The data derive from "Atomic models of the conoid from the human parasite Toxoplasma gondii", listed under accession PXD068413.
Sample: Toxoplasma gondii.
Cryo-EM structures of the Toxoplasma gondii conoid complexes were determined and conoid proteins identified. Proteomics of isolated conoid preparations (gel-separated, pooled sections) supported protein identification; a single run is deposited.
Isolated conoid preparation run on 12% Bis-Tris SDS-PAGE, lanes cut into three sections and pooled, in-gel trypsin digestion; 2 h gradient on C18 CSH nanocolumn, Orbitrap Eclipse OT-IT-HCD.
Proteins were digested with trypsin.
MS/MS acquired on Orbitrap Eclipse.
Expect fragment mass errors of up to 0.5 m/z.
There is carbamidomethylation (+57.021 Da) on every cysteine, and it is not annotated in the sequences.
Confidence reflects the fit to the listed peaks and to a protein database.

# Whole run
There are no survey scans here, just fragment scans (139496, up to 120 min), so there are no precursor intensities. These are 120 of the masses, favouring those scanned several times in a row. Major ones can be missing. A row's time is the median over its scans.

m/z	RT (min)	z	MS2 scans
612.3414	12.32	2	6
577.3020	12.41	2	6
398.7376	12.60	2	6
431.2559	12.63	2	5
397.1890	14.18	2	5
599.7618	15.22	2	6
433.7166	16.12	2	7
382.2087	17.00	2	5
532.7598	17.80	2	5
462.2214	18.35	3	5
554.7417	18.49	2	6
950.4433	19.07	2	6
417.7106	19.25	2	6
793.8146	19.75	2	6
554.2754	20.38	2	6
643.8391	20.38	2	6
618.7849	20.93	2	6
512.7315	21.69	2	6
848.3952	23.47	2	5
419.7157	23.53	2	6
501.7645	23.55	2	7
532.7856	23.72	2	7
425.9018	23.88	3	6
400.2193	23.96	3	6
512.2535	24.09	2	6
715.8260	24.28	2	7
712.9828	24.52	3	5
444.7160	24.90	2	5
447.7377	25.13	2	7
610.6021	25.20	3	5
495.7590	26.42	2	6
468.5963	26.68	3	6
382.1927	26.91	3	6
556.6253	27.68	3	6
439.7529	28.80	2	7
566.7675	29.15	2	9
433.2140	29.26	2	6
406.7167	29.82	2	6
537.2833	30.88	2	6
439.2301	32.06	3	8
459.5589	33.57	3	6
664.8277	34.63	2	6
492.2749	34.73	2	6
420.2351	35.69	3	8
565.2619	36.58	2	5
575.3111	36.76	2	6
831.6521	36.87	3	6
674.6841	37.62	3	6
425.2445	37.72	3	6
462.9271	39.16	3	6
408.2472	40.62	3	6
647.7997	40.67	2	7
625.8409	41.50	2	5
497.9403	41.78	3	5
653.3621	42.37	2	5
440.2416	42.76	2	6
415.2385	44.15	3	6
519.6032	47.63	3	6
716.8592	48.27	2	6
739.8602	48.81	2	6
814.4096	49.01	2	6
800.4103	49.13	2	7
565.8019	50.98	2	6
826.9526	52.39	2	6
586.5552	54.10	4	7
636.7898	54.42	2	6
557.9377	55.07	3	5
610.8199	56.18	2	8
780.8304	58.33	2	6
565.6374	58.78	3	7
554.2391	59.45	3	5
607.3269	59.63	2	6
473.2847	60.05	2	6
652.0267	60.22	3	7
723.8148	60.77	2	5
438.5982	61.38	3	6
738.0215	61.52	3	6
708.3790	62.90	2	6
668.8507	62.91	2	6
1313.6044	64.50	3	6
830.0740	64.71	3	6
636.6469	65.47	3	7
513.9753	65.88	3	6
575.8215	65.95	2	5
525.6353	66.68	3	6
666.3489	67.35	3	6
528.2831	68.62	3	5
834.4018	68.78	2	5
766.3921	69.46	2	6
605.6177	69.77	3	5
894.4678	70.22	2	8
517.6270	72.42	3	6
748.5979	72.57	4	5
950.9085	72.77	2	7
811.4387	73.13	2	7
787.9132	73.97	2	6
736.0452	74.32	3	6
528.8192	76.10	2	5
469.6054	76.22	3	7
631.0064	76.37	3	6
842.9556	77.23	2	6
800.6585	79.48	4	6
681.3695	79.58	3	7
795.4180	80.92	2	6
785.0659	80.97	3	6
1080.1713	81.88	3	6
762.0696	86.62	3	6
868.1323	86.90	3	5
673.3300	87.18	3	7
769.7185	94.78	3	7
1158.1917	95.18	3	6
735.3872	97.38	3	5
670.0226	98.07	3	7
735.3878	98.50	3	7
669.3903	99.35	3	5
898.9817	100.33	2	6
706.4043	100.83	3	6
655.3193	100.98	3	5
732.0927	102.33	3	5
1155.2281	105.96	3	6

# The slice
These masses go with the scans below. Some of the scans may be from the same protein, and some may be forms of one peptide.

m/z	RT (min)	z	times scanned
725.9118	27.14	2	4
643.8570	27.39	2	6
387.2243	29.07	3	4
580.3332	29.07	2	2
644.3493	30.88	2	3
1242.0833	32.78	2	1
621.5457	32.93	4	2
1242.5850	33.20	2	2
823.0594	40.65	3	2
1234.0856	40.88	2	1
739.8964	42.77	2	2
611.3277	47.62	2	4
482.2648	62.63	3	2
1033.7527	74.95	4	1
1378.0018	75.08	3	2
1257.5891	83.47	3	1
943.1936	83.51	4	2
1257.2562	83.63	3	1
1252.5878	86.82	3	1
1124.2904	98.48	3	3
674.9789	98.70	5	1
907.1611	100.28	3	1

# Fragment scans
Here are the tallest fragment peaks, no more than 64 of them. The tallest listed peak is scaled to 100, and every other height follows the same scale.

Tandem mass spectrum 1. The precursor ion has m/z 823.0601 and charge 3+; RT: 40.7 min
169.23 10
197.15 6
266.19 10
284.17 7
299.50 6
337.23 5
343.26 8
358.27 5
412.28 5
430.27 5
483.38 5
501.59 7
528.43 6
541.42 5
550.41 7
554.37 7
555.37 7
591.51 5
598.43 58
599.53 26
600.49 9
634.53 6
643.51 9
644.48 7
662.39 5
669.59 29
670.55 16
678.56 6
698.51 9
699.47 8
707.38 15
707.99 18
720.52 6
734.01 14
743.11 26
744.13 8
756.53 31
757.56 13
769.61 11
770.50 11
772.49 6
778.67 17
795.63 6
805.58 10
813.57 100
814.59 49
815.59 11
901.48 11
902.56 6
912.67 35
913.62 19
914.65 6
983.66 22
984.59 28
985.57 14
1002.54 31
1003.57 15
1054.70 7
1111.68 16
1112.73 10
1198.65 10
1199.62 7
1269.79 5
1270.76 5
Ion assignments: y9 at 813.57 | y6 at 598.43 | y9 iso1 at 814.59 | y10 at 912.67 | b10 at 1002.54 | y8 at 756.53 | y7 at 669.59 | y6 iso1 at 599.53 | b16 2+ at 743.11 | y11 at 983.66 | b17 2+ at 778.67 | y13 or b25 2+ at 1111.68 | y7 iso1 at 670.55 | b10 iso1 at 1003.57 | b15 2+ or y24-H2O 3+ at 707.38 | y8 iso1 at 757.56 | b9 at 901.48 | b8 at 770.50 | b17-H2O 2+ at 769.61 | b12 at 1198.65 | b15-H2O 2+ at 698.51 | b13 2+ at 643.51 | y3 at 343.26 | b12 iso1 at 1199.62 | b5 at 555.37 | b11 2+ at 550.41 | y12 at 1054.70 | y9-H2O at 795.63 | b9 iso1 at 902.56 | b13-H2O 2+ at 634.53 | y15 at 1269.79 | y15 iso1 at 1270.76 | y5-H2O at 483.38 | y4 at 430.27 | y4-H2O at 412.28
Sequence: SDQHSSGAMTPVSAGAAVGSAPASPAR
Confidence in the match: 99%
Next best: nothing close
From: Alveolin domain containing intermediate filament IMC4 (ALV4, A0A125YPZ0)

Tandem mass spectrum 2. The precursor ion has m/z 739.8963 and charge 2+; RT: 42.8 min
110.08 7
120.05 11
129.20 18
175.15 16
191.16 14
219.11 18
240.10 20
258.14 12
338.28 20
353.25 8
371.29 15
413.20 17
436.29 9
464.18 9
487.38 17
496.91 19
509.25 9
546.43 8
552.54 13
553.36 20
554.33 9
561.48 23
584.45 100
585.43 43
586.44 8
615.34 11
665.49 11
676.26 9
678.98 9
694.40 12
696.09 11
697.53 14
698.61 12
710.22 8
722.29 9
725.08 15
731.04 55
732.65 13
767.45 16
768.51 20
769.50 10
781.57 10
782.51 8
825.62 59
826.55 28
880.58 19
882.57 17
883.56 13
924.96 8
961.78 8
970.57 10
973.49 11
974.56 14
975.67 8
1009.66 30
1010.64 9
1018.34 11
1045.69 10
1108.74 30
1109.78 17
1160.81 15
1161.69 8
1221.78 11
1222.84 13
Ion assignments: parent-H2O 2+ at 731.04 | y9 at 1108.74 | y8 or b9-NH3 at 1009.66 | y2 at 338.28 | y7 at 880.58 | y9 iso1 at 1109.78 | y1 at 175.15 | y6 at 767.45 | b3 at 371.29 | b2 at 258.14 | y10 at 1221.78 | b7-H2O at 781.57 | y3-NH3 at 436.29 | b3-H2O at 353.25
Sequence: EKIVEISQVDYR
Confidence in the match: 99%
Next best: nothing close
From: Alveolin domain containing intermediate filament IMC4 (ALV4, A0A125YPZ0)

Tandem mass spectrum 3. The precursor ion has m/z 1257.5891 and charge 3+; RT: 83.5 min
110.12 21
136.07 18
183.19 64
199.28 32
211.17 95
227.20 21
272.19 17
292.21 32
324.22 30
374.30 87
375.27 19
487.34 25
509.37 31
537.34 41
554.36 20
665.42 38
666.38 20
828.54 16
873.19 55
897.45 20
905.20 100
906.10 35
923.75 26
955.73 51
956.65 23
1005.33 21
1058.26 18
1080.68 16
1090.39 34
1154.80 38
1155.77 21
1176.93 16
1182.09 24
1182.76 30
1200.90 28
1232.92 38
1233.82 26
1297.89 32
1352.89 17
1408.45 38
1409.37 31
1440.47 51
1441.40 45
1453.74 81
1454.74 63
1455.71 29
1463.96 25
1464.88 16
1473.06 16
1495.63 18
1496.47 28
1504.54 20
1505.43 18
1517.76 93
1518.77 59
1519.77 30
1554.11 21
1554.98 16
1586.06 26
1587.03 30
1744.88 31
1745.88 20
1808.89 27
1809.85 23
Ion assignments: y15 2+ at 905.20 | y12 at 1517.76 | y12 iso1 at 1518.77 | y26 2+ at 1440.47 | y16 2+ at 955.73 | y22 2+ at 1232.92 | y20 2+ at 1154.80 | y19 2+ at 1090.39 | a2 at 199.28 | b3 at 324.22 | y15 at 1808.89 | y28 2+ at 1586.06 | y31 3+ at 1182.09 | y15 iso1 at 1809.85 | b2 at 227.20 | y17 2+ at 1005.33 | imm H at 110.12 | y27 2+ at 1504.54 | y7 at 897.45 | imm Y at 136.07 | y27-NH3 2+ or y27-H2O 2+ at 1495.63 | y2 at 272.19
Sequence: LLPLYYQGTQEGVEGIVTPGHPCYSLSACCM[+15.9949]PR with an M+1 precursor
Confidence in the match: 85%
Next best: nothing close
From: Alveolin domain containing intermediate filament IMC4 (ALV4, A0A125YPZ0)

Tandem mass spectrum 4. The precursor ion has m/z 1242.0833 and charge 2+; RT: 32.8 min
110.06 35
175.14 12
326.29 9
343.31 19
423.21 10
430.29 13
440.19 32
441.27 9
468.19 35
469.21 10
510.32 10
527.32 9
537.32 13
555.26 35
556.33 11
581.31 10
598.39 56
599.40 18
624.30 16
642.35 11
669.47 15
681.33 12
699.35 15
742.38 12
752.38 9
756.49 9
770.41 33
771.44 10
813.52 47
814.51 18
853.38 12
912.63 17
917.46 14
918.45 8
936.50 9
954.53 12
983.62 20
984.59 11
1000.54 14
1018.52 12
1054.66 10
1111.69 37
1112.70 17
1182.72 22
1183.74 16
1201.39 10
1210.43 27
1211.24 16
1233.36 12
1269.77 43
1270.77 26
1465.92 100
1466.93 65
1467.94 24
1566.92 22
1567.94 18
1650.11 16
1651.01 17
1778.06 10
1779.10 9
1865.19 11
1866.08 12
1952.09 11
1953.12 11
Compared with scan 1, the neutral mass is about 15.99 Da heavier. The peaks in common include scan 1's y6, y7, y8, y9, y10, y11, y12 and y15. Moved by the same mass: scan 1's b9 to 917.46, b10 to 1018.52.
Ion assignments: y17 at 1465.92 | y17 iso1 at 1466.93 | y6 at 598.39 | y9 at 813.52 | y15 at 1269.77 | y13 at 1111.69 | imm H at 110.06 | b4 at 468.19 | b5 at 555.26 | b8 at 770.41 | a4 at 440.19 | y15 iso1 at 1270.77 | y14 at 1182.72 | y18 at 1566.92 | y11 at 983.62 | y3 at 343.31 | y9 iso1 at 814.51 | y18 iso1 at 1567.94 | y6 iso1 at 599.40 | y10 at 912.63 | y13 iso1 at 1112.70 | y14 iso1 at 1183.74 | b6-H2O at 624.30 | b7 at 699.35 | y7 at 669.47 | b10-H2O at 1000.54 | b9 at 917.46 | y4 at 430.29 | b5-H2O at 537.32 | b7-H2O at 681.33 | a8 at 742.38 | a2 or y1 at 175.14 | b10 at 1018.52 | parent-H2O 2+ at 1233.36 | y11 iso1 at 984.59 | b6 at 642.35 | b5 iso1 at 556.33 | b4 iso1 at 469.21 | b8 iso1 at 771.44 | y6-NH3 at 581.31 | y12 at 1054.66 | a5 at 527.32 | b8-H2O at 752.38 | y3-NH3 at 326.29 | y8 at 756.49 | b9 iso1 at 918.45
Sequence: SDQHSSGAM[+15.9949]TPVSAGAAVGSAPASPAR
Confidence in the match: 99%
Next best: nothing close
From: Alveolin domain containing intermediate filament IMC4 (ALV4, A0A125YPZ0)

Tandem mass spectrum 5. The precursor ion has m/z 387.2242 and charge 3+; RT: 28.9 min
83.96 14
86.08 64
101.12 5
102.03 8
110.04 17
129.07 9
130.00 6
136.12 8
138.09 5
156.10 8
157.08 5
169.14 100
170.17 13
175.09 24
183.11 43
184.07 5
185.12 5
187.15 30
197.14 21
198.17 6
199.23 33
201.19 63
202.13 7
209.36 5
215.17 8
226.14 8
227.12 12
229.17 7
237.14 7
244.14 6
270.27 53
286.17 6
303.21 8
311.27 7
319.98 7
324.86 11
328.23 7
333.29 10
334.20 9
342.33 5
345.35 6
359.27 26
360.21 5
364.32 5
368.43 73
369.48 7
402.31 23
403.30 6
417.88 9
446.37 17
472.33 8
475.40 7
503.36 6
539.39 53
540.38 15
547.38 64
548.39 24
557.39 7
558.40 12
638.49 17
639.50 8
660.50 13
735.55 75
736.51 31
Ion assignments: y6 at 735.55 | y6 2+ at 368.43 | a2 at 201.19 | y4 at 539.39 | y4 2+ at 270.27 | y6 iso1 at 736.51 | y1 at 175.09 | y3 at 402.31 | imm H at 110.04 | y5 at 638.49 | y4 iso1 at 540.38 | y7 2+ at 417.88 | a1 at 102.03 | y2 at 303.21 | y5 iso1 at 639.50 | b2 at 229.17 | y5 2+ at 319.98 | y2-NH3 at 286.17 | y3 iso1 at 403.30
Sequence: EVPVPVHVQR
Confidence in the match: 99%
Next best: nothing close
From: Alveolin domain containing intermediate filament IMC4 (ALV4, A0A125YPZ0)

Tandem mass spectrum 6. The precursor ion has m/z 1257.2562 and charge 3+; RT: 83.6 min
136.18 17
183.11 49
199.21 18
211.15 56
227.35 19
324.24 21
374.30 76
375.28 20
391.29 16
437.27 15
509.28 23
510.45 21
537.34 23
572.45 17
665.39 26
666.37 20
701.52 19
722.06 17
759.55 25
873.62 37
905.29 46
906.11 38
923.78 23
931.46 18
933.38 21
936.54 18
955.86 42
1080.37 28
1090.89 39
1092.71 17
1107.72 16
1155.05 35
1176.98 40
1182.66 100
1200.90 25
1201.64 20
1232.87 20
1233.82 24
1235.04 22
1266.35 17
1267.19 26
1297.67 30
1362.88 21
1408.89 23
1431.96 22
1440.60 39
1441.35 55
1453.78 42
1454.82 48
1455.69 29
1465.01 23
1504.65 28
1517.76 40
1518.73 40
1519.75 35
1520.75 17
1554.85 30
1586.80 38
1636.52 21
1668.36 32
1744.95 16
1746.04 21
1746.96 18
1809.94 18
Ion assignments: y16 2+ at 955.86 | y12 at 1517.76 | y12 iso1 at 1518.73 | y26 2+ at 1440.60 | y27 2+ at 1504.65 | y9-NH3 at 1080.37 | y12 2+ at 759.55 | y13-H2O at 1636.52 | b3 at 324.24 | y22 2+ at 1232.87 | b2 at 227.35 | b8-NH3 or b17 2+ at 931.46 | a2 at 199.21 | imm Y at 136.18 | a5 at 572.45 | b4 at 437.27
Sequence: LLPLYYQGTQEGVEGIVTPGHPCYSLSACCM[+15.9949]PR
Confidence in the match: 90%
Next best: nothing close
From: Alveolin domain containing intermediate filament IMC4 (ALV4, A0A125YPZ0)

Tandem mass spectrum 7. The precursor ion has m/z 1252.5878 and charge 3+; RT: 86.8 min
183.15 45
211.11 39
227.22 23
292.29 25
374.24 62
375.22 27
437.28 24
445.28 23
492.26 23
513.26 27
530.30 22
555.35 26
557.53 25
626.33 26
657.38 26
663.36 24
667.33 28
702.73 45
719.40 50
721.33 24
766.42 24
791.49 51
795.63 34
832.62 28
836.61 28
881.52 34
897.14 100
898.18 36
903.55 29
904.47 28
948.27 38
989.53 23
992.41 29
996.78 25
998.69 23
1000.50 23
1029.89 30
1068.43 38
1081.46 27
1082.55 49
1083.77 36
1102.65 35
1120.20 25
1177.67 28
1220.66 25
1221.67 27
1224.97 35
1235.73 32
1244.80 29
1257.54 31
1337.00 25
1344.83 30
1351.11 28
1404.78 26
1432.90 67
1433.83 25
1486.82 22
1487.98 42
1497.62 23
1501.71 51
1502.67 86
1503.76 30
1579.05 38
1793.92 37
Ion assignments: y15 2+ at 897.14 | y12 at 1501.71 | y18 3+ or y11 2+ at 702.73 | y22 2+ at 1224.97 | y7 or b16 2+ at 881.52 | b19 2+ at 1029.89 | y10 at 1244.80 | b10 at 1177.67 | y9 at 1081.46 | y11 at 1404.78 | y17 2+ at 996.78 | b24 2+ at 1337.00 | b4 at 437.28 | b2 at 227.22
Sequence: LLPLYYQGTQEGVEGIVTPGHPCYSLSACCMPR with an M+2 precursor
Confidence in the match: 45%
Next best: LLPLYYQGTQ[+0.9840]EGVEGIVTPGHPCYSLSACCMPR with an M+1 precursor (35%); LLPLYYQ[+0.9840]GTQEGVEGIVTPGHPCYSLSACCMPR with an M+1 precursor (10%)
From: Alveolin domain containing intermediate filament IMC4 (ALV4, A0A125YPZ0)

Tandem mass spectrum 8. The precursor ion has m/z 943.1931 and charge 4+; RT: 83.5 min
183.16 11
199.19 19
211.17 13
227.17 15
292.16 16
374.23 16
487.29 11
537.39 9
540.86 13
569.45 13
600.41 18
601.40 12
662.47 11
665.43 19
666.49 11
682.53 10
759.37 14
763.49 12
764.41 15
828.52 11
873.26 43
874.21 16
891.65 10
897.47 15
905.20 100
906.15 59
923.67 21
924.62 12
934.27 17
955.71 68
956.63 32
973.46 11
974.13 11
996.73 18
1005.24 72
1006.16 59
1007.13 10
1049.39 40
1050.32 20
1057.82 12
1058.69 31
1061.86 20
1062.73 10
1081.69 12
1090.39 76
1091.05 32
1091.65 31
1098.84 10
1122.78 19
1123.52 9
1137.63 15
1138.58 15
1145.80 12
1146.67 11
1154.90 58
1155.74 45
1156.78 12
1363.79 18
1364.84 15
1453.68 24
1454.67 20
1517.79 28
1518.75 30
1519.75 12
Same neutral mass as scan 6, at another charge and at about the same time. The peaks in common include that scan's b2, y12, y12 2+ and y16 2+.
Ion assignments: y15 2+ at 905.20 | y19 2+ at 1090.39 | y17 2+ at 1005.24 | y16 2+ at 955.71 | y20 2+ at 1154.90 | b9 at 1049.39 | b20 2+ at 1058.69 | y12 iso1 at 1518.75 | y12 at 1517.79 | y18 2+ at 1061.86 | b9 iso1 at 1050.32 | a2 at 199.19 | b12 at 1363.79 | b5 at 600.41 | y7 at 897.47 | b12 iso1 at 1364.84 | b2 at 227.17 | y12 2+ at 759.37 | b6 at 763.49 | b12 2+ at 682.53 | b7 at 891.65
Sequence: LLPLYYQGTQEGVEGIVTPGHPCYSLSACCM[+15.9949]PR
Confidence in the match: 90%
Next best: nothing close
From: Alveolin domain containing intermediate filament IMC4 (ALV4, A0A125YPZ0)

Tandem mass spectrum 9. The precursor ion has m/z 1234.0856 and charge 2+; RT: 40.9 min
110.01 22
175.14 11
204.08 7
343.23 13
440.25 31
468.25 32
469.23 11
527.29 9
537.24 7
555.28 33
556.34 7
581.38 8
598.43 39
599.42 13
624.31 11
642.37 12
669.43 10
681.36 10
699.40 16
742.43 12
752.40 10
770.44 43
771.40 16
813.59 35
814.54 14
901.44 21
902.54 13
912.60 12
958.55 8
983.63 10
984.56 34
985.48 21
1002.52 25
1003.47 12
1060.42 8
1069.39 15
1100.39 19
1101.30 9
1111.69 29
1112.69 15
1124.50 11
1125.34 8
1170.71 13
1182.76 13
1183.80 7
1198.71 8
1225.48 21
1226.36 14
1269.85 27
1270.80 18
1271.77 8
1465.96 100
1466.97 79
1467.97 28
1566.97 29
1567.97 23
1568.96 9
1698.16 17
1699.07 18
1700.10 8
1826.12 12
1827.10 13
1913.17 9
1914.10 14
Same neutral mass as scan 1, at another charge and at about the same time. Recurring here: scan 1's b12, y3, y6, y7, y9, y10, y11 and y15.
Ion assignments: y17 at 1465.96 | y17 iso1 at 1466.97 | b8 at 770.44 | y6 at 598.43 | y9 at 813.59 | b5 at 555.28 | b4 at 468.25 | a4 at 440.25 | y18 at 1566.97 | y13 at 1111.69 | y15 at 1269.85 | b10 at 1002.52 | y18 iso1 at 1567.97 | b9 at 901.44 | parent-H2O 2+ at 1225.48 | y15 iso1 at 1270.80 | y19 iso1 at 1699.07 | y19 at 1698.16 | b8 iso1 at 771.40 | b7 at 699.40 | y24 2+ at 1069.39 | y13 iso1 at 1112.69 | y9 iso1 at 814.54 | a12 at 1170.71 | b9 iso1 at 902.54 | y6 iso1 at 599.42 | y14 at 1182.76 | y3 at 343.23 | y21 iso1 at 1827.10 | b10 iso1 at 1003.47 | y10 at 912.60 | b6 at 642.37 | a8 at 742.43 | y21 at 1826.12 | b6-H2O at 624.31 | b4 iso1 at 469.23 | y1 or a2 at 175.14 | y11 at 983.63 | b7-H2O at 681.36 | b8-H2O at 752.40 | y7 at 669.43 | y22 at 1913.17 | a5 at 527.29 | y6-NH3 at 581.38 | b12 at 1198.71 | y24-H2O 2+ at 1060.42 | y14 iso1 at 1183.80 | b5-H2O at 537.24
Sequence: SDQHSSGAMTPVSAGAAVGSAPASPAR
Confidence in the match: 99%
Next best: nothing close
From: Alveolin domain containing intermediate filament IMC4 (ALV4, A0A125YPZ0)

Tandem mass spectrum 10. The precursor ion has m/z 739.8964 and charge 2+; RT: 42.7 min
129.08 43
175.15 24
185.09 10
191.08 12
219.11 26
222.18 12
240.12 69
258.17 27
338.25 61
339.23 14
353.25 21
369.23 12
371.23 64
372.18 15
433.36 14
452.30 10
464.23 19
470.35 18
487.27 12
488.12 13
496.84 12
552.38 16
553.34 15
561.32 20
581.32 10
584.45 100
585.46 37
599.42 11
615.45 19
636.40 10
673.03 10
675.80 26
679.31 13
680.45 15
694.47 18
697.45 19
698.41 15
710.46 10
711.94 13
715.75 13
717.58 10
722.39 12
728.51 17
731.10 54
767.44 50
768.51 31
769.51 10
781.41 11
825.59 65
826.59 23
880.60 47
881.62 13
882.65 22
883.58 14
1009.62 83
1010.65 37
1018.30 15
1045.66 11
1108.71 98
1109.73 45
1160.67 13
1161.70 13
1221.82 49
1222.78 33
The same precursor as scan 2 and at about the same time. Shared peaks include scan 2's b2, b3, y1, y2, y6, y7, y9 and y10.
Ion assignments: y9 at 1108.71 | y8 at 1009.62 | b2-H2O at 240.12 | b3 at 371.23 | y2 at 338.25 | parent-H2O 2+ at 731.10 | y6 at 767.44 | y10 at 1221.82 | y7 at 880.60 | y9 iso1 at 1109.73 | y8 iso1 at 1010.65 | y10 iso1 at 1222.78 | y6 iso1 at 768.51 | b2 at 258.17 | y1 at 175.15 | b3-H2O at 353.25 | b4 at 470.35 | b6-H2O at 694.47 | y4 at 552.38 | y5 at 680.45 | b3 iso1 at 372.18 | y7 iso1 at 881.62 | b5 at 599.42 | b7-H2O at 781.41 | b4-H2O at 452.30 | b5-H2O at 581.32
Sequence: EKIVEISQVDYR
Confidence in the match: 99%
Next best: nothing close
From: Alveolin domain containing intermediate filament IMC4 (ALV4, A0A125YPZ0)

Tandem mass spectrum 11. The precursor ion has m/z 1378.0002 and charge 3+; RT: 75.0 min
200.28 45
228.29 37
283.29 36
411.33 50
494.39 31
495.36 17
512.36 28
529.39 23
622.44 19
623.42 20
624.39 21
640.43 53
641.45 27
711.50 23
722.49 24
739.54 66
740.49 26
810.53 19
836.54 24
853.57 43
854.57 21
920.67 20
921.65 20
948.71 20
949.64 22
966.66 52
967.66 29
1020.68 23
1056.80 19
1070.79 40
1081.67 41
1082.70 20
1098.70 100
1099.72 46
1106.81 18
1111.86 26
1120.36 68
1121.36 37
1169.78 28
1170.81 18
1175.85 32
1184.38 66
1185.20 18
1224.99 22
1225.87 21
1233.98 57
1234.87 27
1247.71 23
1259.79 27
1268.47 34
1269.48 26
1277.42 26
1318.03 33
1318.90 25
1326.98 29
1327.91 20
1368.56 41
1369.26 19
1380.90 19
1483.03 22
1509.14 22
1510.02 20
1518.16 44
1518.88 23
Ion assignments: y10 at 1098.70 | b22 2+ at 1120.36 | b23 2+ at 1184.38 | b24 2+ at 1233.98 | y10 iso1 at 1099.72 | b4 2+ at 200.28 | b30 2+ at 1518.16 | b21 2+ at 1070.79 | b26 2+ or y38 3+ at 1326.98 | y11 at 1169.78 | b25 2+ at 1277.42 | b19 2+ at 948.71 | y11 iso1 at 1170.81
Sequence: GPEDNQGQQAPHHQAGGEGPFVQVSVTPLAPGQQTQVNIN
Confidence in the match: 90%
Next best: nothing close
From: Alveolin domain containing intermediate filament IMC4 (ALV4, A0A125YPZ0)

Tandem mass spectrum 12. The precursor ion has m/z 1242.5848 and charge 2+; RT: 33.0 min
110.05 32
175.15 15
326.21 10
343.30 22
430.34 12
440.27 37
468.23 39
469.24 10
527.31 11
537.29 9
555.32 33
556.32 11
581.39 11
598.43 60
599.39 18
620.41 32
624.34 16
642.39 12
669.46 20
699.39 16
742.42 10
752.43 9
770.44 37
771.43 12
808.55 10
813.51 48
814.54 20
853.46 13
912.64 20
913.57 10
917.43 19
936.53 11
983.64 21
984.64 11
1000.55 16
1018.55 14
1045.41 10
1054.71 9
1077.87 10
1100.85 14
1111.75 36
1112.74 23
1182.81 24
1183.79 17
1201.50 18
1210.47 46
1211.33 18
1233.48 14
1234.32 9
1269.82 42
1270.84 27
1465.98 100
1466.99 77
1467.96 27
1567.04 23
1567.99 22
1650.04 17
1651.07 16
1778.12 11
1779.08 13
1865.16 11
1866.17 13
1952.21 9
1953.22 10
Ion assignments: y17 at 1465.98 | y17 iso1 at 1466.99 | y6 at 598.43 | y9 at 813.51 | y15 at 1269.82 | b4 at 468.23 | a4 at 440.27 | b8 at 770.44 | y13 at 1111.75 | b5 at 555.32 | imm H at 110.05 | y15 iso1 at 1270.84 | y14 at 1182.81 | y13 iso1 at 1112.74 | y18 at 1567.04 | y3 at 343.30 | y18 iso1 at 1567.99 | y11 at 983.64 | y10 at 912.64 | y7 at 669.46 | y9 iso1 at 814.54 | b9 at 917.43 | y6 iso1 at 599.39 | y14 iso1 at 1183.79 | b7 at 699.39 | b10-H2O at 1000.55 | b6-H2O at 624.34 | a2 or y1 at 175.15 | parent-H2O 2+ at 1233.48 | b10 at 1018.55 | y4 at 430.34 | b8 iso1 at 771.43 | b6 at 642.39 | y6-NH3 at 581.39 | a5 at 527.31 | y11 iso1 at 984.64 | b5 iso1 at 556.32 | b4 iso1 at 469.24 | y10 iso1 at 913.57 | a8 at 742.42 | y3-NH3 at 326.21 | y12 at 1054.71 | b5-H2O at 537.29 | b8-H2O at 752.43
Sequence: SDQHSSGAM[+15.9949]TPVSAGAAVGSAPASPAR with an M+1 precursor
Confidence in the match: 99%
Next best: nothing close
From: Alveolin domain containing intermediate filament IMC4 (ALV4, A0A125YPZ0)

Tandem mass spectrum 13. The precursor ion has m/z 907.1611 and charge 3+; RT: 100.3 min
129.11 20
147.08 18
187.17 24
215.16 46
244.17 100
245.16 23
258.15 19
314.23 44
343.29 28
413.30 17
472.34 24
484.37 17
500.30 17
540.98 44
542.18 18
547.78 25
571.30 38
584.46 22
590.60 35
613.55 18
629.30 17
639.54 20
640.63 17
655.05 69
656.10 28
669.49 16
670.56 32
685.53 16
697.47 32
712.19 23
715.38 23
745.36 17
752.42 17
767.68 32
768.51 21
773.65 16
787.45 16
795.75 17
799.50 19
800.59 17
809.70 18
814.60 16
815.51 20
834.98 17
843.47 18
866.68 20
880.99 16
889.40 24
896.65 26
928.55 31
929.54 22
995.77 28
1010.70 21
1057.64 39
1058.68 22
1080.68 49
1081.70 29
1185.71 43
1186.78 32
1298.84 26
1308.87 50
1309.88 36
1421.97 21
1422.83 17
Ion assignments: y2 at 244.17 | b12 2+ at 655.05 | b12 at 1308.87 | b10 at 1080.68 | b2 at 215.16 | b3 at 314.23 | b10 2+ at 540.98 | y10 at 1185.71 | y9 at 1057.64 | y5 at 571.30 | b12 iso1 at 1309.88 | b11 2+ at 590.60 | b7 or b14 2+ at 767.68 | y12-H2O 2+ at 697.47 | y6 or b6 at 670.56 | y10 iso1 at 1186.78 | y8 at 928.55 | b10 iso1 at 1081.70 | y3 at 343.29 | y11 at 1298.84 | b16 2+ at 896.65 | a2 at 187.17 | y4 at 472.34 | y9 iso1 at 1058.68 | y8 iso1 at 929.54 | b13 at 1421.97 | y1-H2O at 129.11 | y7 at 799.50 | y1 at 147.08 | b4 at 413.30 | b13 iso1 at 1422.83
Sequence: DVVVEKPLEAVEILQEEEVVEVPK
Confidence in the match: 99%
Next best: nothing close
From: Alveolin domain containing intermediate filament IMC4 (ALV4, A0A125YPZ0)

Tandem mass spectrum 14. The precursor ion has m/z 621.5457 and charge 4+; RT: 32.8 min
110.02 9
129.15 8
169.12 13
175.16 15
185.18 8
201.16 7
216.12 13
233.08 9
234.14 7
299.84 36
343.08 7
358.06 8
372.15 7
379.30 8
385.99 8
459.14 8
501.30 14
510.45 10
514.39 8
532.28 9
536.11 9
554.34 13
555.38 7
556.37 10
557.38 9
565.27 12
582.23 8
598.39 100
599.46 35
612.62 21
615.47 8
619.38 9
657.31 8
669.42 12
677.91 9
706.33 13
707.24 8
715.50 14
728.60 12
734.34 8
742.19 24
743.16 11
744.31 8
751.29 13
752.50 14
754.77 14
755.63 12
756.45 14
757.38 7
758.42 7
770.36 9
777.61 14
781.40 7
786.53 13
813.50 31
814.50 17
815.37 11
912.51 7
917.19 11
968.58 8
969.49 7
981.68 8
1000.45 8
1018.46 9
The same neutral mass as scan 4, in a different charge state and at about the same time. Recurring here: scan 4's b8, b10, y6, y7, y8, y9 and y10.
Ion assignments: y6 at 598.39 | y6 2+ at 299.84 | y6 iso1 at 599.46 | y9 at 813.50 | y9 iso1 at 814.50 | y1 at 175.16 | y5 at 501.30 | y8 at 756.45 | b17-H2O 2+ at 777.61 | b15 2+ at 715.50 | b17 2+ at 786.53 | b15-H2O 2+ at 706.33 | y7 at 669.42 | y13 2+ at 556.37 | b10 at 1018.46 | b8 at 770.36 | imm H at 110.02 | b14-H2O 2+ at 677.91 | b9 2+ at 459.14 | b10-H2O at 1000.45 | b8 2+ at 385.99 | b2-H2O at 185.18 | y8 iso1 at 757.38 | y10 at 912.51
Sequence: SDQHSSGAM[+15.9949]TPVSAGAAVGSAPASPAR
Confidence in the match: 99%
Next best: nothing close
From: Alveolin domain containing intermediate filament IMC4 (ALV4, A0A125YPZ0)

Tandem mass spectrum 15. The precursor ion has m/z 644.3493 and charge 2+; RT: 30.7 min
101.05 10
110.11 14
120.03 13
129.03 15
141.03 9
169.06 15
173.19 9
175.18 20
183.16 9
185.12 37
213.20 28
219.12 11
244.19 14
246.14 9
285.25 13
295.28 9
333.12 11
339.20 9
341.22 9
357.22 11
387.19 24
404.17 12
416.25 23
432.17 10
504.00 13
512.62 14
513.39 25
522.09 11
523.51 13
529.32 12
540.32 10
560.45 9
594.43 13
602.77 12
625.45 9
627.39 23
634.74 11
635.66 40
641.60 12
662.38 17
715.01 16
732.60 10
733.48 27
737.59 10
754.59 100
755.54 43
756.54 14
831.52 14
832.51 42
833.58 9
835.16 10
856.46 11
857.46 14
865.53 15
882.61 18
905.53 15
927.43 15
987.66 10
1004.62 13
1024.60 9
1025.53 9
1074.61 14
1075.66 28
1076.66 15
Ion assignments: y8 at 832.51 | parent-H2O 2+ at 635.66 | a2 at 185.12 | b2 at 213.20 | y11 at 1075.66 | y7 at 733.48 | y1 at 175.18 | y6 at 662.38 | y11 iso1 at 1076.66 | b9 at 856.46 | b4 or y3-H2O at 357.22 | y4 at 432.17 | y8 iso1 at 833.58 | y2 at 246.14 | b11-H2O at 1024.60 | b4-H2O at 339.20
Sequence: LVSGVVATQ[+0.9840]GEAR
Confidence in the match: 85%
Next best: nothing close
From: Alveolin domain containing intermediate filament IMC4 (ALV4, A0A125YPZ0)

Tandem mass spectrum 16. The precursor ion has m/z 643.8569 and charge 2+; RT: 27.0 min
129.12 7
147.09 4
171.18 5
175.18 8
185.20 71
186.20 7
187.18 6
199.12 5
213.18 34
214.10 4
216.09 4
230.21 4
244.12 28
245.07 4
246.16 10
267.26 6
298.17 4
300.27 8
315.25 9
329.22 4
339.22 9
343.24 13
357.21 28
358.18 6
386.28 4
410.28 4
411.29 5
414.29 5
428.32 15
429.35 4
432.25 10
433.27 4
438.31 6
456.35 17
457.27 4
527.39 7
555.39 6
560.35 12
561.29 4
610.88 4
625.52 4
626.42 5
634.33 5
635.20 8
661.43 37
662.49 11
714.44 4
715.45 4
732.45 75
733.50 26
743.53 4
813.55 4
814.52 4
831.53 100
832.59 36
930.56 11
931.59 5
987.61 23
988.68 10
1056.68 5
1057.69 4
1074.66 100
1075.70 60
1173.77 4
Relative to scan 15, the neutral mass is about 0.98 Da lighter. Shared peaks include that scan's b2, y1, y2 and y4.
Ion assignments: y11 at 1074.66 | y8 at 831.53 | y7 at 732.45 | a2 at 185.20 | y11 iso1 at 1075.70 | y6 at 661.43 | y8 iso1 at 832.59 | b2 at 213.18 | b4 or y3-H2O at 357.21 | y7 iso1 at 733.50 | y10 at 987.61 | b5 at 456.35 | a5 at 428.32 | y5 at 560.35 | y9 at 930.56 | y6 iso1 at 662.49 | y10 iso1 at 988.68 | y2 at 246.16 | y4 at 432.25 | b4-H2O at 339.22 | b3 at 300.27 | y1 at 175.18 | a6 at 527.39 | b5-H2O at 438.31 | b6 at 555.39 | y9 iso1 at 931.59 | b7 at 626.42 | y4-H2O at 414.29 | y11-H2O at 1056.68 | y8-H2O at 813.55 | y5 iso1 at 561.29 | a4 at 329.22 | y7-NH3 at 715.45 | b5 iso1 at 457.27 | y7-H2O at 714.44 | y12 at 1173.77
Sequence: LVSGVVATQGEAR
Confidence in the match: 99%
Next best: nothing close
From: Alveolin domain containing intermediate filament IMC4 (ALV4, A0A125YPZ0)

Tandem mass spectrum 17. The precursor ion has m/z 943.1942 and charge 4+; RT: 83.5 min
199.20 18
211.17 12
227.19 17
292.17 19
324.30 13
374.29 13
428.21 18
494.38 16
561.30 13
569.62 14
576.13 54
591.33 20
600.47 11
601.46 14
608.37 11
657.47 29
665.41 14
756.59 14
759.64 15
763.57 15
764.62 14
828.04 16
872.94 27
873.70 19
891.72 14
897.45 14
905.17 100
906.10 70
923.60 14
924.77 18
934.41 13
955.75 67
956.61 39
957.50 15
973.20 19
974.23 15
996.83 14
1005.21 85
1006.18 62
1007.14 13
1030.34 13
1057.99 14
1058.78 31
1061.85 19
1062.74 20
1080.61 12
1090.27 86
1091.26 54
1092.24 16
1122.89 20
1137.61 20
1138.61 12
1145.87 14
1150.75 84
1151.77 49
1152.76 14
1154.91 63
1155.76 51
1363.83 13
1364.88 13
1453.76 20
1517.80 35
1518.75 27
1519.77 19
Same neutral mass as scan 6, at another charge and at about the same time. Recurring here: scan 6's b2, b3, y12, y12 2+ and y16 2+.
Ion assignments: y15 2+ at 905.17 | y19 2+ at 1090.27 | y17 2+ at 1005.21 | y16 2+ at 955.75 | y20 2+ at 1154.91 | y12 at 1517.80 | b20 2+ at 1058.78 | y12 iso1 at 1518.75 | y18 2+ at 1061.85 | a2 at 199.20 | b2 at 227.19 | y13 2+ at 828.04 | y12 2+ at 759.64 | b6 at 763.57 | y7 at 897.45 | y4-H2O at 561.30 | b3 at 324.30 | b12 at 1363.83 | b19 2+ at 1030.34 | b12 iso1 at 1364.88 | b5 at 600.47
Sequence: LLPLYYQGTQEGVEGIVTPGHPCYSLSACCM[+15.9949]PR
Confidence in the match: 90%
Next best: nothing close
From: Alveolin domain containing intermediate filament IMC4 (ALV4, A0A125YPZ0)

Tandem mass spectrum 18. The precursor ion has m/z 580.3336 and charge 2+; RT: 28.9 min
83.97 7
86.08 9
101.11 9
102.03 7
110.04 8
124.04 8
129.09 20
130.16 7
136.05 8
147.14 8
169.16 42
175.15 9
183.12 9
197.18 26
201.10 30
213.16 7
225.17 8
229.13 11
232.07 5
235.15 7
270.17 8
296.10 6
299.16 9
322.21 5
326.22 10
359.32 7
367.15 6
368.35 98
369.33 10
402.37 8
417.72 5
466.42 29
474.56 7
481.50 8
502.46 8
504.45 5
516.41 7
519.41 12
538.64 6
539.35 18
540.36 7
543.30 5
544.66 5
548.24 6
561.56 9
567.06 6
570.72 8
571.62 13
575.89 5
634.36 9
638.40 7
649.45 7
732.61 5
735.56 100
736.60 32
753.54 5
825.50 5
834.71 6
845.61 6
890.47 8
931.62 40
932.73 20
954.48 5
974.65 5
The same neutral mass as scan 5, in a different charge state and at about the same time. Shared peaks include scan 5's b2, y1, y3, y4, y5, y6 and y6 2+.
Ion assignments: y6 at 735.56 | y6 2+ at 368.35 | y8 at 931.62 | y6 iso1 at 736.60 | a2 at 201.10 | y8 2+ at 466.42 | y8 iso1 at 932.73 | y4 at 539.35 | parent-H2O 2+ at 571.62 | b2 at 229.13 | b3 at 326.22 | y1 at 175.15 | imm H at 110.04 | y3 at 402.37 | y5 at 638.40 | y4 iso1 at 540.36 | b5-H2O at 504.45
Sequence: EVPVPVHVQR
Confidence in the match: 99%
Next best: nothing close
From: Alveolin domain containing intermediate filament IMC4 (ALV4, A0A125YPZ0)

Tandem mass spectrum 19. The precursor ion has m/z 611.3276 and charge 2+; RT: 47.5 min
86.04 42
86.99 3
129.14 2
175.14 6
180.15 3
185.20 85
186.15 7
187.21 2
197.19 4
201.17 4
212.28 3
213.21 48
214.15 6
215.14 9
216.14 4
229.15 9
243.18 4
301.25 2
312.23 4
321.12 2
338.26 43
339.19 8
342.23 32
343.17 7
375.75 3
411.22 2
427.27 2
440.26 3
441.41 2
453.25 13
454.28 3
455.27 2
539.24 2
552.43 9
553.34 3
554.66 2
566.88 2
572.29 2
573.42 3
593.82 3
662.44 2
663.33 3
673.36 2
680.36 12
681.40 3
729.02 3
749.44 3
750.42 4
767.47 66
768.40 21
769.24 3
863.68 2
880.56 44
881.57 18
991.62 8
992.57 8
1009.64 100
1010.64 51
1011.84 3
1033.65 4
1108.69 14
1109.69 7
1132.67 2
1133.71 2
Against scan 2, this peptide measures about 257.14 Da lighter. Recurring here: scan 2's y1, y2, y6, y7 and y9.
Ion assignments: y8 at 1009.64 | a2 at 185.20 | y6 at 767.47 | y8 iso1 at 1010.64 | b2 at 213.21 | y7 at 880.56 | y2 at 338.26 | b3 at 342.23 | y6 iso1 at 768.40 | y7 iso1 at 881.57 | y9 at 1108.69 | y3 at 453.25 | y5 at 680.36 | y4 at 552.43 | y8-NH3 at 992.57 | y8-H2O at 991.62 | y9 iso1 at 1109.69 | y1 at 175.14 | y6-NH3 at 750.42 | y5-NH3 at 663.33 | y3 iso1 at 454.28 | y6-H2O at 749.44 | y4 iso1 at 553.34 | y5 iso1 at 681.40 | a4 at 427.27 | y5-H2O at 662.44
Sequence: IVEISQVDYR
Confidence in the match: 99%
Next best: nothing close
From: Alveolin domain containing intermediate filament IMC4 (ALV4, A0A125YPZ0)

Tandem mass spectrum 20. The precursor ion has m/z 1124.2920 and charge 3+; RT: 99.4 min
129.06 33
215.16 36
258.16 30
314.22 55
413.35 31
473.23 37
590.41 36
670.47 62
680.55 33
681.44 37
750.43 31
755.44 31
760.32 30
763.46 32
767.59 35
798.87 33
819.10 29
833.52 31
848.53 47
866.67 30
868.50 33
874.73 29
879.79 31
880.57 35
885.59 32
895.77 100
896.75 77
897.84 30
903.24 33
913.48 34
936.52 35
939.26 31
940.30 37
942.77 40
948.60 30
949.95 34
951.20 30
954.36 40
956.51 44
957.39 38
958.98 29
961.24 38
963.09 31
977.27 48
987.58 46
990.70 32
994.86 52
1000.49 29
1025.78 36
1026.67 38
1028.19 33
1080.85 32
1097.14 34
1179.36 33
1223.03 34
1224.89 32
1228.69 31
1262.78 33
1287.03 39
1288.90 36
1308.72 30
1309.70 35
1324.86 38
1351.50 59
Against scan 13, this peptide measures about 651.39 Da heavier. Shared peaks include scan 13's b2, b3, b4, b11 2+ and b12. Shifted by that mass: scan 13's y2 to 895.77 (y8 here).
Ion assignments: y8 at 895.77 | y6 or b6 at 670.47 | y24 2+ or b24 2+ at 1351.50 | b3 at 314.22 | b17 2+ at 961.24 | b2 at 215.16 | b11 2+ at 590.41 | b18 2+ at 1025.78 | b7 at 767.59 | b8 at 880.57 | b4 at 413.35 | b12 at 1308.72 | y2-H2O at 258.16
Sequence: DVVVEKPLEAVEILQEEEVVEVPKPVVVEK
Confidence in the match: 99%
Next best: nothing close
From: Alveolin domain containing intermediate filament IMC4 (ALV4, A0A125YPZ0)

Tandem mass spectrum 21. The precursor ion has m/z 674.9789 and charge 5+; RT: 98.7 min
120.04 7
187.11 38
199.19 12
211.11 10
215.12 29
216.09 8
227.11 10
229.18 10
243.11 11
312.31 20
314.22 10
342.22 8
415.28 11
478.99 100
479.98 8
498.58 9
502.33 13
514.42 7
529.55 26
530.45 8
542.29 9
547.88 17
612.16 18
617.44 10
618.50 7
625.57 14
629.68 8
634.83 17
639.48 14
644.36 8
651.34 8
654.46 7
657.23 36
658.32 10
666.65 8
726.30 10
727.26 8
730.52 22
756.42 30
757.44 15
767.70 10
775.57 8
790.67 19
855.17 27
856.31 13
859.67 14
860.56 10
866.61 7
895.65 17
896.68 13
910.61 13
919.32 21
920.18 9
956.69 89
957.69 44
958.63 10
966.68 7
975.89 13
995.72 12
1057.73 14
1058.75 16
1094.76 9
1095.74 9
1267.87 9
Same neutral mass as scan 20, in a different charge state. Recurring here: that scan's b2, b3 and y8.
Ion assignments: a2 at 187.11 | b2 at 215.12 | y15 2+ at 855.17 | y16 2+ at 919.32 | y14 2+ at 790.67 | y11 2+ at 612.16 | y8 at 895.65 | y17 2+ at 975.89 | b3 at 314.22 | b5 at 542.29 | a5 at 514.42
Sequence: DVVVEKPLEAVEILQEEEVVEVPKPVVVEK
Confidence in the match: 90%
Next best: nothing close
From: Alveolin domain containing intermediate filament IMC4 (ALV4, A0A125YPZ0)

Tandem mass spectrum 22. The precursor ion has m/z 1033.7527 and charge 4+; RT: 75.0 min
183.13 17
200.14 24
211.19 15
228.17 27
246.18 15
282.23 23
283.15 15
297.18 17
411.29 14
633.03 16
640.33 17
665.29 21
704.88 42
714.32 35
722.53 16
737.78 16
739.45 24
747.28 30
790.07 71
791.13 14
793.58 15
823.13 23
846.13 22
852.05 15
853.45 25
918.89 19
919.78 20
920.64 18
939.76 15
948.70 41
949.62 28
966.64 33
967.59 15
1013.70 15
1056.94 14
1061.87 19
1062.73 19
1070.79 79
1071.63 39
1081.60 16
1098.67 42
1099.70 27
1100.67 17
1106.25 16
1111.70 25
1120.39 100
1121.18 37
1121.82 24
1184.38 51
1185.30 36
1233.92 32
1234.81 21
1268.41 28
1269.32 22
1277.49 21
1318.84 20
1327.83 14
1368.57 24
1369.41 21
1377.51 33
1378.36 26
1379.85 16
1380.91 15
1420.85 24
Same neutral mass as scan 11, in a different charge state and at about the same time. Recurring here: scan 11's b19 2+, b21 2+, b22 2+, b23 2+, b24 2+, b25 2+ and y10.
Ion assignments: b22 2+ at 1120.39 | b21 2+ at 1070.79 | b23 3+ at 790.07 | b23 2+ at 1184.38 | y10 at 1098.67 | b19 2+ at 948.70 | b21 3+ at 714.32 | b27 2+ at 1377.51 | b24 2+ at 1233.92 | b22 3+ at 747.28 | y10 iso1 at 1099.70 | y2-H2O at 228.17 | b20 3+ at 665.29 | b25 2+ at 1277.49 | y13 at 1379.85 | y10-NH3 at 1081.60 | y13 iso1 at 1380.91 | b25 3+ at 852.05 | y2 at 246.18
Sequence: GPEDNQGQQAPHHQAGGEGPFVQVSVTPLAPGQQTQVNIN
Confidence in the match: 90%
Next best: nothing close
From: Alveolin domain containing intermediate filament IMC4 (ALV4, A0A125YPZ0)

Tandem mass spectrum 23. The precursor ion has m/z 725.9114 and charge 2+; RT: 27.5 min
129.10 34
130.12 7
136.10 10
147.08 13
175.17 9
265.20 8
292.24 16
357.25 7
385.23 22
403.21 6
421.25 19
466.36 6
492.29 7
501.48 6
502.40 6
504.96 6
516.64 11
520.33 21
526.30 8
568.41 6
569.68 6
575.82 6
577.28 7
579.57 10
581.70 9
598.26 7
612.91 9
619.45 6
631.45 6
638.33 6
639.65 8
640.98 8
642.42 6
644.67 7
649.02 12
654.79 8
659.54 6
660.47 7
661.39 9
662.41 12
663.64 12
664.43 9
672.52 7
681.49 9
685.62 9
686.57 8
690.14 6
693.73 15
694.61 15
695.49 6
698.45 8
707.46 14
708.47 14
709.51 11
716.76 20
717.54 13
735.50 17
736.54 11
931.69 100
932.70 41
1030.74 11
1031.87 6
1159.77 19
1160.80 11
Compared with scan 18, this peptide measures about 291.16 Da heavier. The peaks in common include that scan's y1, y5, y6, y8 and y8 2+. Shifted by that mass: that scan's b2 to 520.33 (b4 here).
Ion assignments: y8 at 931.69 | y8 iso1 at 932.70 | y3-NH3 at 385.23 | b4 at 520.33 | b3 at 421.25 | y10 at 1159.77 | y6 at 735.50 | b2 at 292.24 | y9 at 1030.74 | y6 iso1 at 736.54 | y10 iso1 at 1160.80 | y1 at 175.17 | b6-H2O at 698.45 | a4 at 492.29 | y11 2+ at 644.67 | b4-H2O at 502.40 | y9 iso1 at 1031.87 | y8 2+ at 466.36 | y5 at 638.33 | b3-H2O at 403.21
Sequence: YKEVPVPVHVQR
Confidence in the match: 99%
Next best: nothing close
From: Alveolin domain containing intermediate filament IMC4 (ALV4, A0A125YPZ0)

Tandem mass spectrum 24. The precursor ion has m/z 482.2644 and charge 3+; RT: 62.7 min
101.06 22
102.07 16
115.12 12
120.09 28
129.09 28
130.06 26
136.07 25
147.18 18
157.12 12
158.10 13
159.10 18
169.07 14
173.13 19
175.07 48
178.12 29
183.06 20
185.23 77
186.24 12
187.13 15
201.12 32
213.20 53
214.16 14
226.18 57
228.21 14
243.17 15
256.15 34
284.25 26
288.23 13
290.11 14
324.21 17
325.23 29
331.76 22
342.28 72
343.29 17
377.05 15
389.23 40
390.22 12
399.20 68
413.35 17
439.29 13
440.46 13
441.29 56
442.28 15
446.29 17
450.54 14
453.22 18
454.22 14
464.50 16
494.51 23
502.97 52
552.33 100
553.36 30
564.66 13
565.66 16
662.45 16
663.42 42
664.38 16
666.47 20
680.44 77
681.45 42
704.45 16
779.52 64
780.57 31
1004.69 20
Ion assignments: y4 at 552.33 | y5 at 680.44 | a2 at 185.23 | b3 at 342.28 | y6 at 779.52 | b4 at 441.29 | b2 at 213.20 | y8 2+ at 502.97 | y1 at 175.07 | y5 iso1 at 681.45 | y3 at 389.23 | y6 iso1 at 780.57 | y4 iso1 at 553.36 | imm Y at 136.07 | b6 at 666.47 | y8 at 1004.69 | b3-H2O at 324.21 | a4 at 413.35 | b4 iso1 at 442.28 | y2 at 290.11 | y1-NH3 at 158.10 | y1-H2O at 157.12
Sequence: VIEVPQVQYVDR
Confidence in the match: 99%
Next best: nothing close
From: Alveolin domain containing intermediate filament IMC4 (ALV4, A0A125YPZ0)

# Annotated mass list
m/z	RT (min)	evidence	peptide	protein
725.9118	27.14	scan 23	YKEVPVPVHVQR	ALV4
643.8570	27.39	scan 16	LVSGVVATQGEAR	ALV4
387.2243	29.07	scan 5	EVPVPVHVQR	ALV4
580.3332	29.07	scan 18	EVPVPVHVQR	ALV4
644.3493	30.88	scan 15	LVSGVVATQ[+0.9840]GEAR	ALV4
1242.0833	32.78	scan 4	SDQHSSGAM[+15.9949]TPVSAGAAVGSAPASPAR	ALV4
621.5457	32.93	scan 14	SDQHSSGAM[+15.9949]TPVSAGAAVGSAPASPAR	ALV4
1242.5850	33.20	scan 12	SDQHSSGAM[+15.9949]TPVSAGAAVGSAPASPAR with an M+1 precursor	ALV4
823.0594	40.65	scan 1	SDQHSSGAMTPVSAGAAVGSAPASPAR	ALV4
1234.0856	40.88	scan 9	SDQHSSGAMTPVSAGAAVGSAPASPAR	ALV4
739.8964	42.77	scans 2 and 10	EKIVEISQVDYR	ALV4
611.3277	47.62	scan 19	IVEISQVDYR	ALV4
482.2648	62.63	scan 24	VIEVPQVQYVDR	ALV4
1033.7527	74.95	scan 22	GPEDNQGQQAPHHQAGGEGPFVQVSVTPLAPGQQTQVNIN	ALV4
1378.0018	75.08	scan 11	GPEDNQGQQAPHHQAGGEGPFVQVSVTPLAPGQQTQVNIN	ALV4
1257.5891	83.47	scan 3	LLPLYYQGTQEGVEGIVTPGHPCYSLSACCM[+15.9949]PR with an M+1 precursor	ALV4
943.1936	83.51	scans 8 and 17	LLPLYYQGTQEGVEGIVTPGHPCYSLSACCM[+15.9949]PR	ALV4
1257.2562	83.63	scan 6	LLPLYYQGTQEGVEGIVTPGHPCYSLSACCM[+15.9949]PR	ALV4
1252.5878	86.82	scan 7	LLPLYYQGTQEGVEGIVTPGHPCYSLSACCMPR with an M+2 precursor (uncertain)	ALV4
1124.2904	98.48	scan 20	DVVVEKPLEAVEILQEEEVVEVPKPVVVEK	ALV4
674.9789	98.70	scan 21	DVVVEKPLEAVEILQEEEVVEVPKPVVVEK	ALV4
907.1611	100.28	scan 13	DVVVEKPLEAVEILQEEEVVEVPK	ALV4

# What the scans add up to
- Scans 1, 2, 3, 4, 5, 6, 7, 8, 9, 10, 11, 12, 13, 14, 15, 16, 17, 18, 19, 20, 21, 22, 23 and 24: 11 peptides of Alveolin domain containing intermediate filament IMC4 (ALV4, A0A125YPZ0). These scans cover residues 30-42, 64-75, 158-199, 272-283, 299-331 and 386-452 of its 452 residues.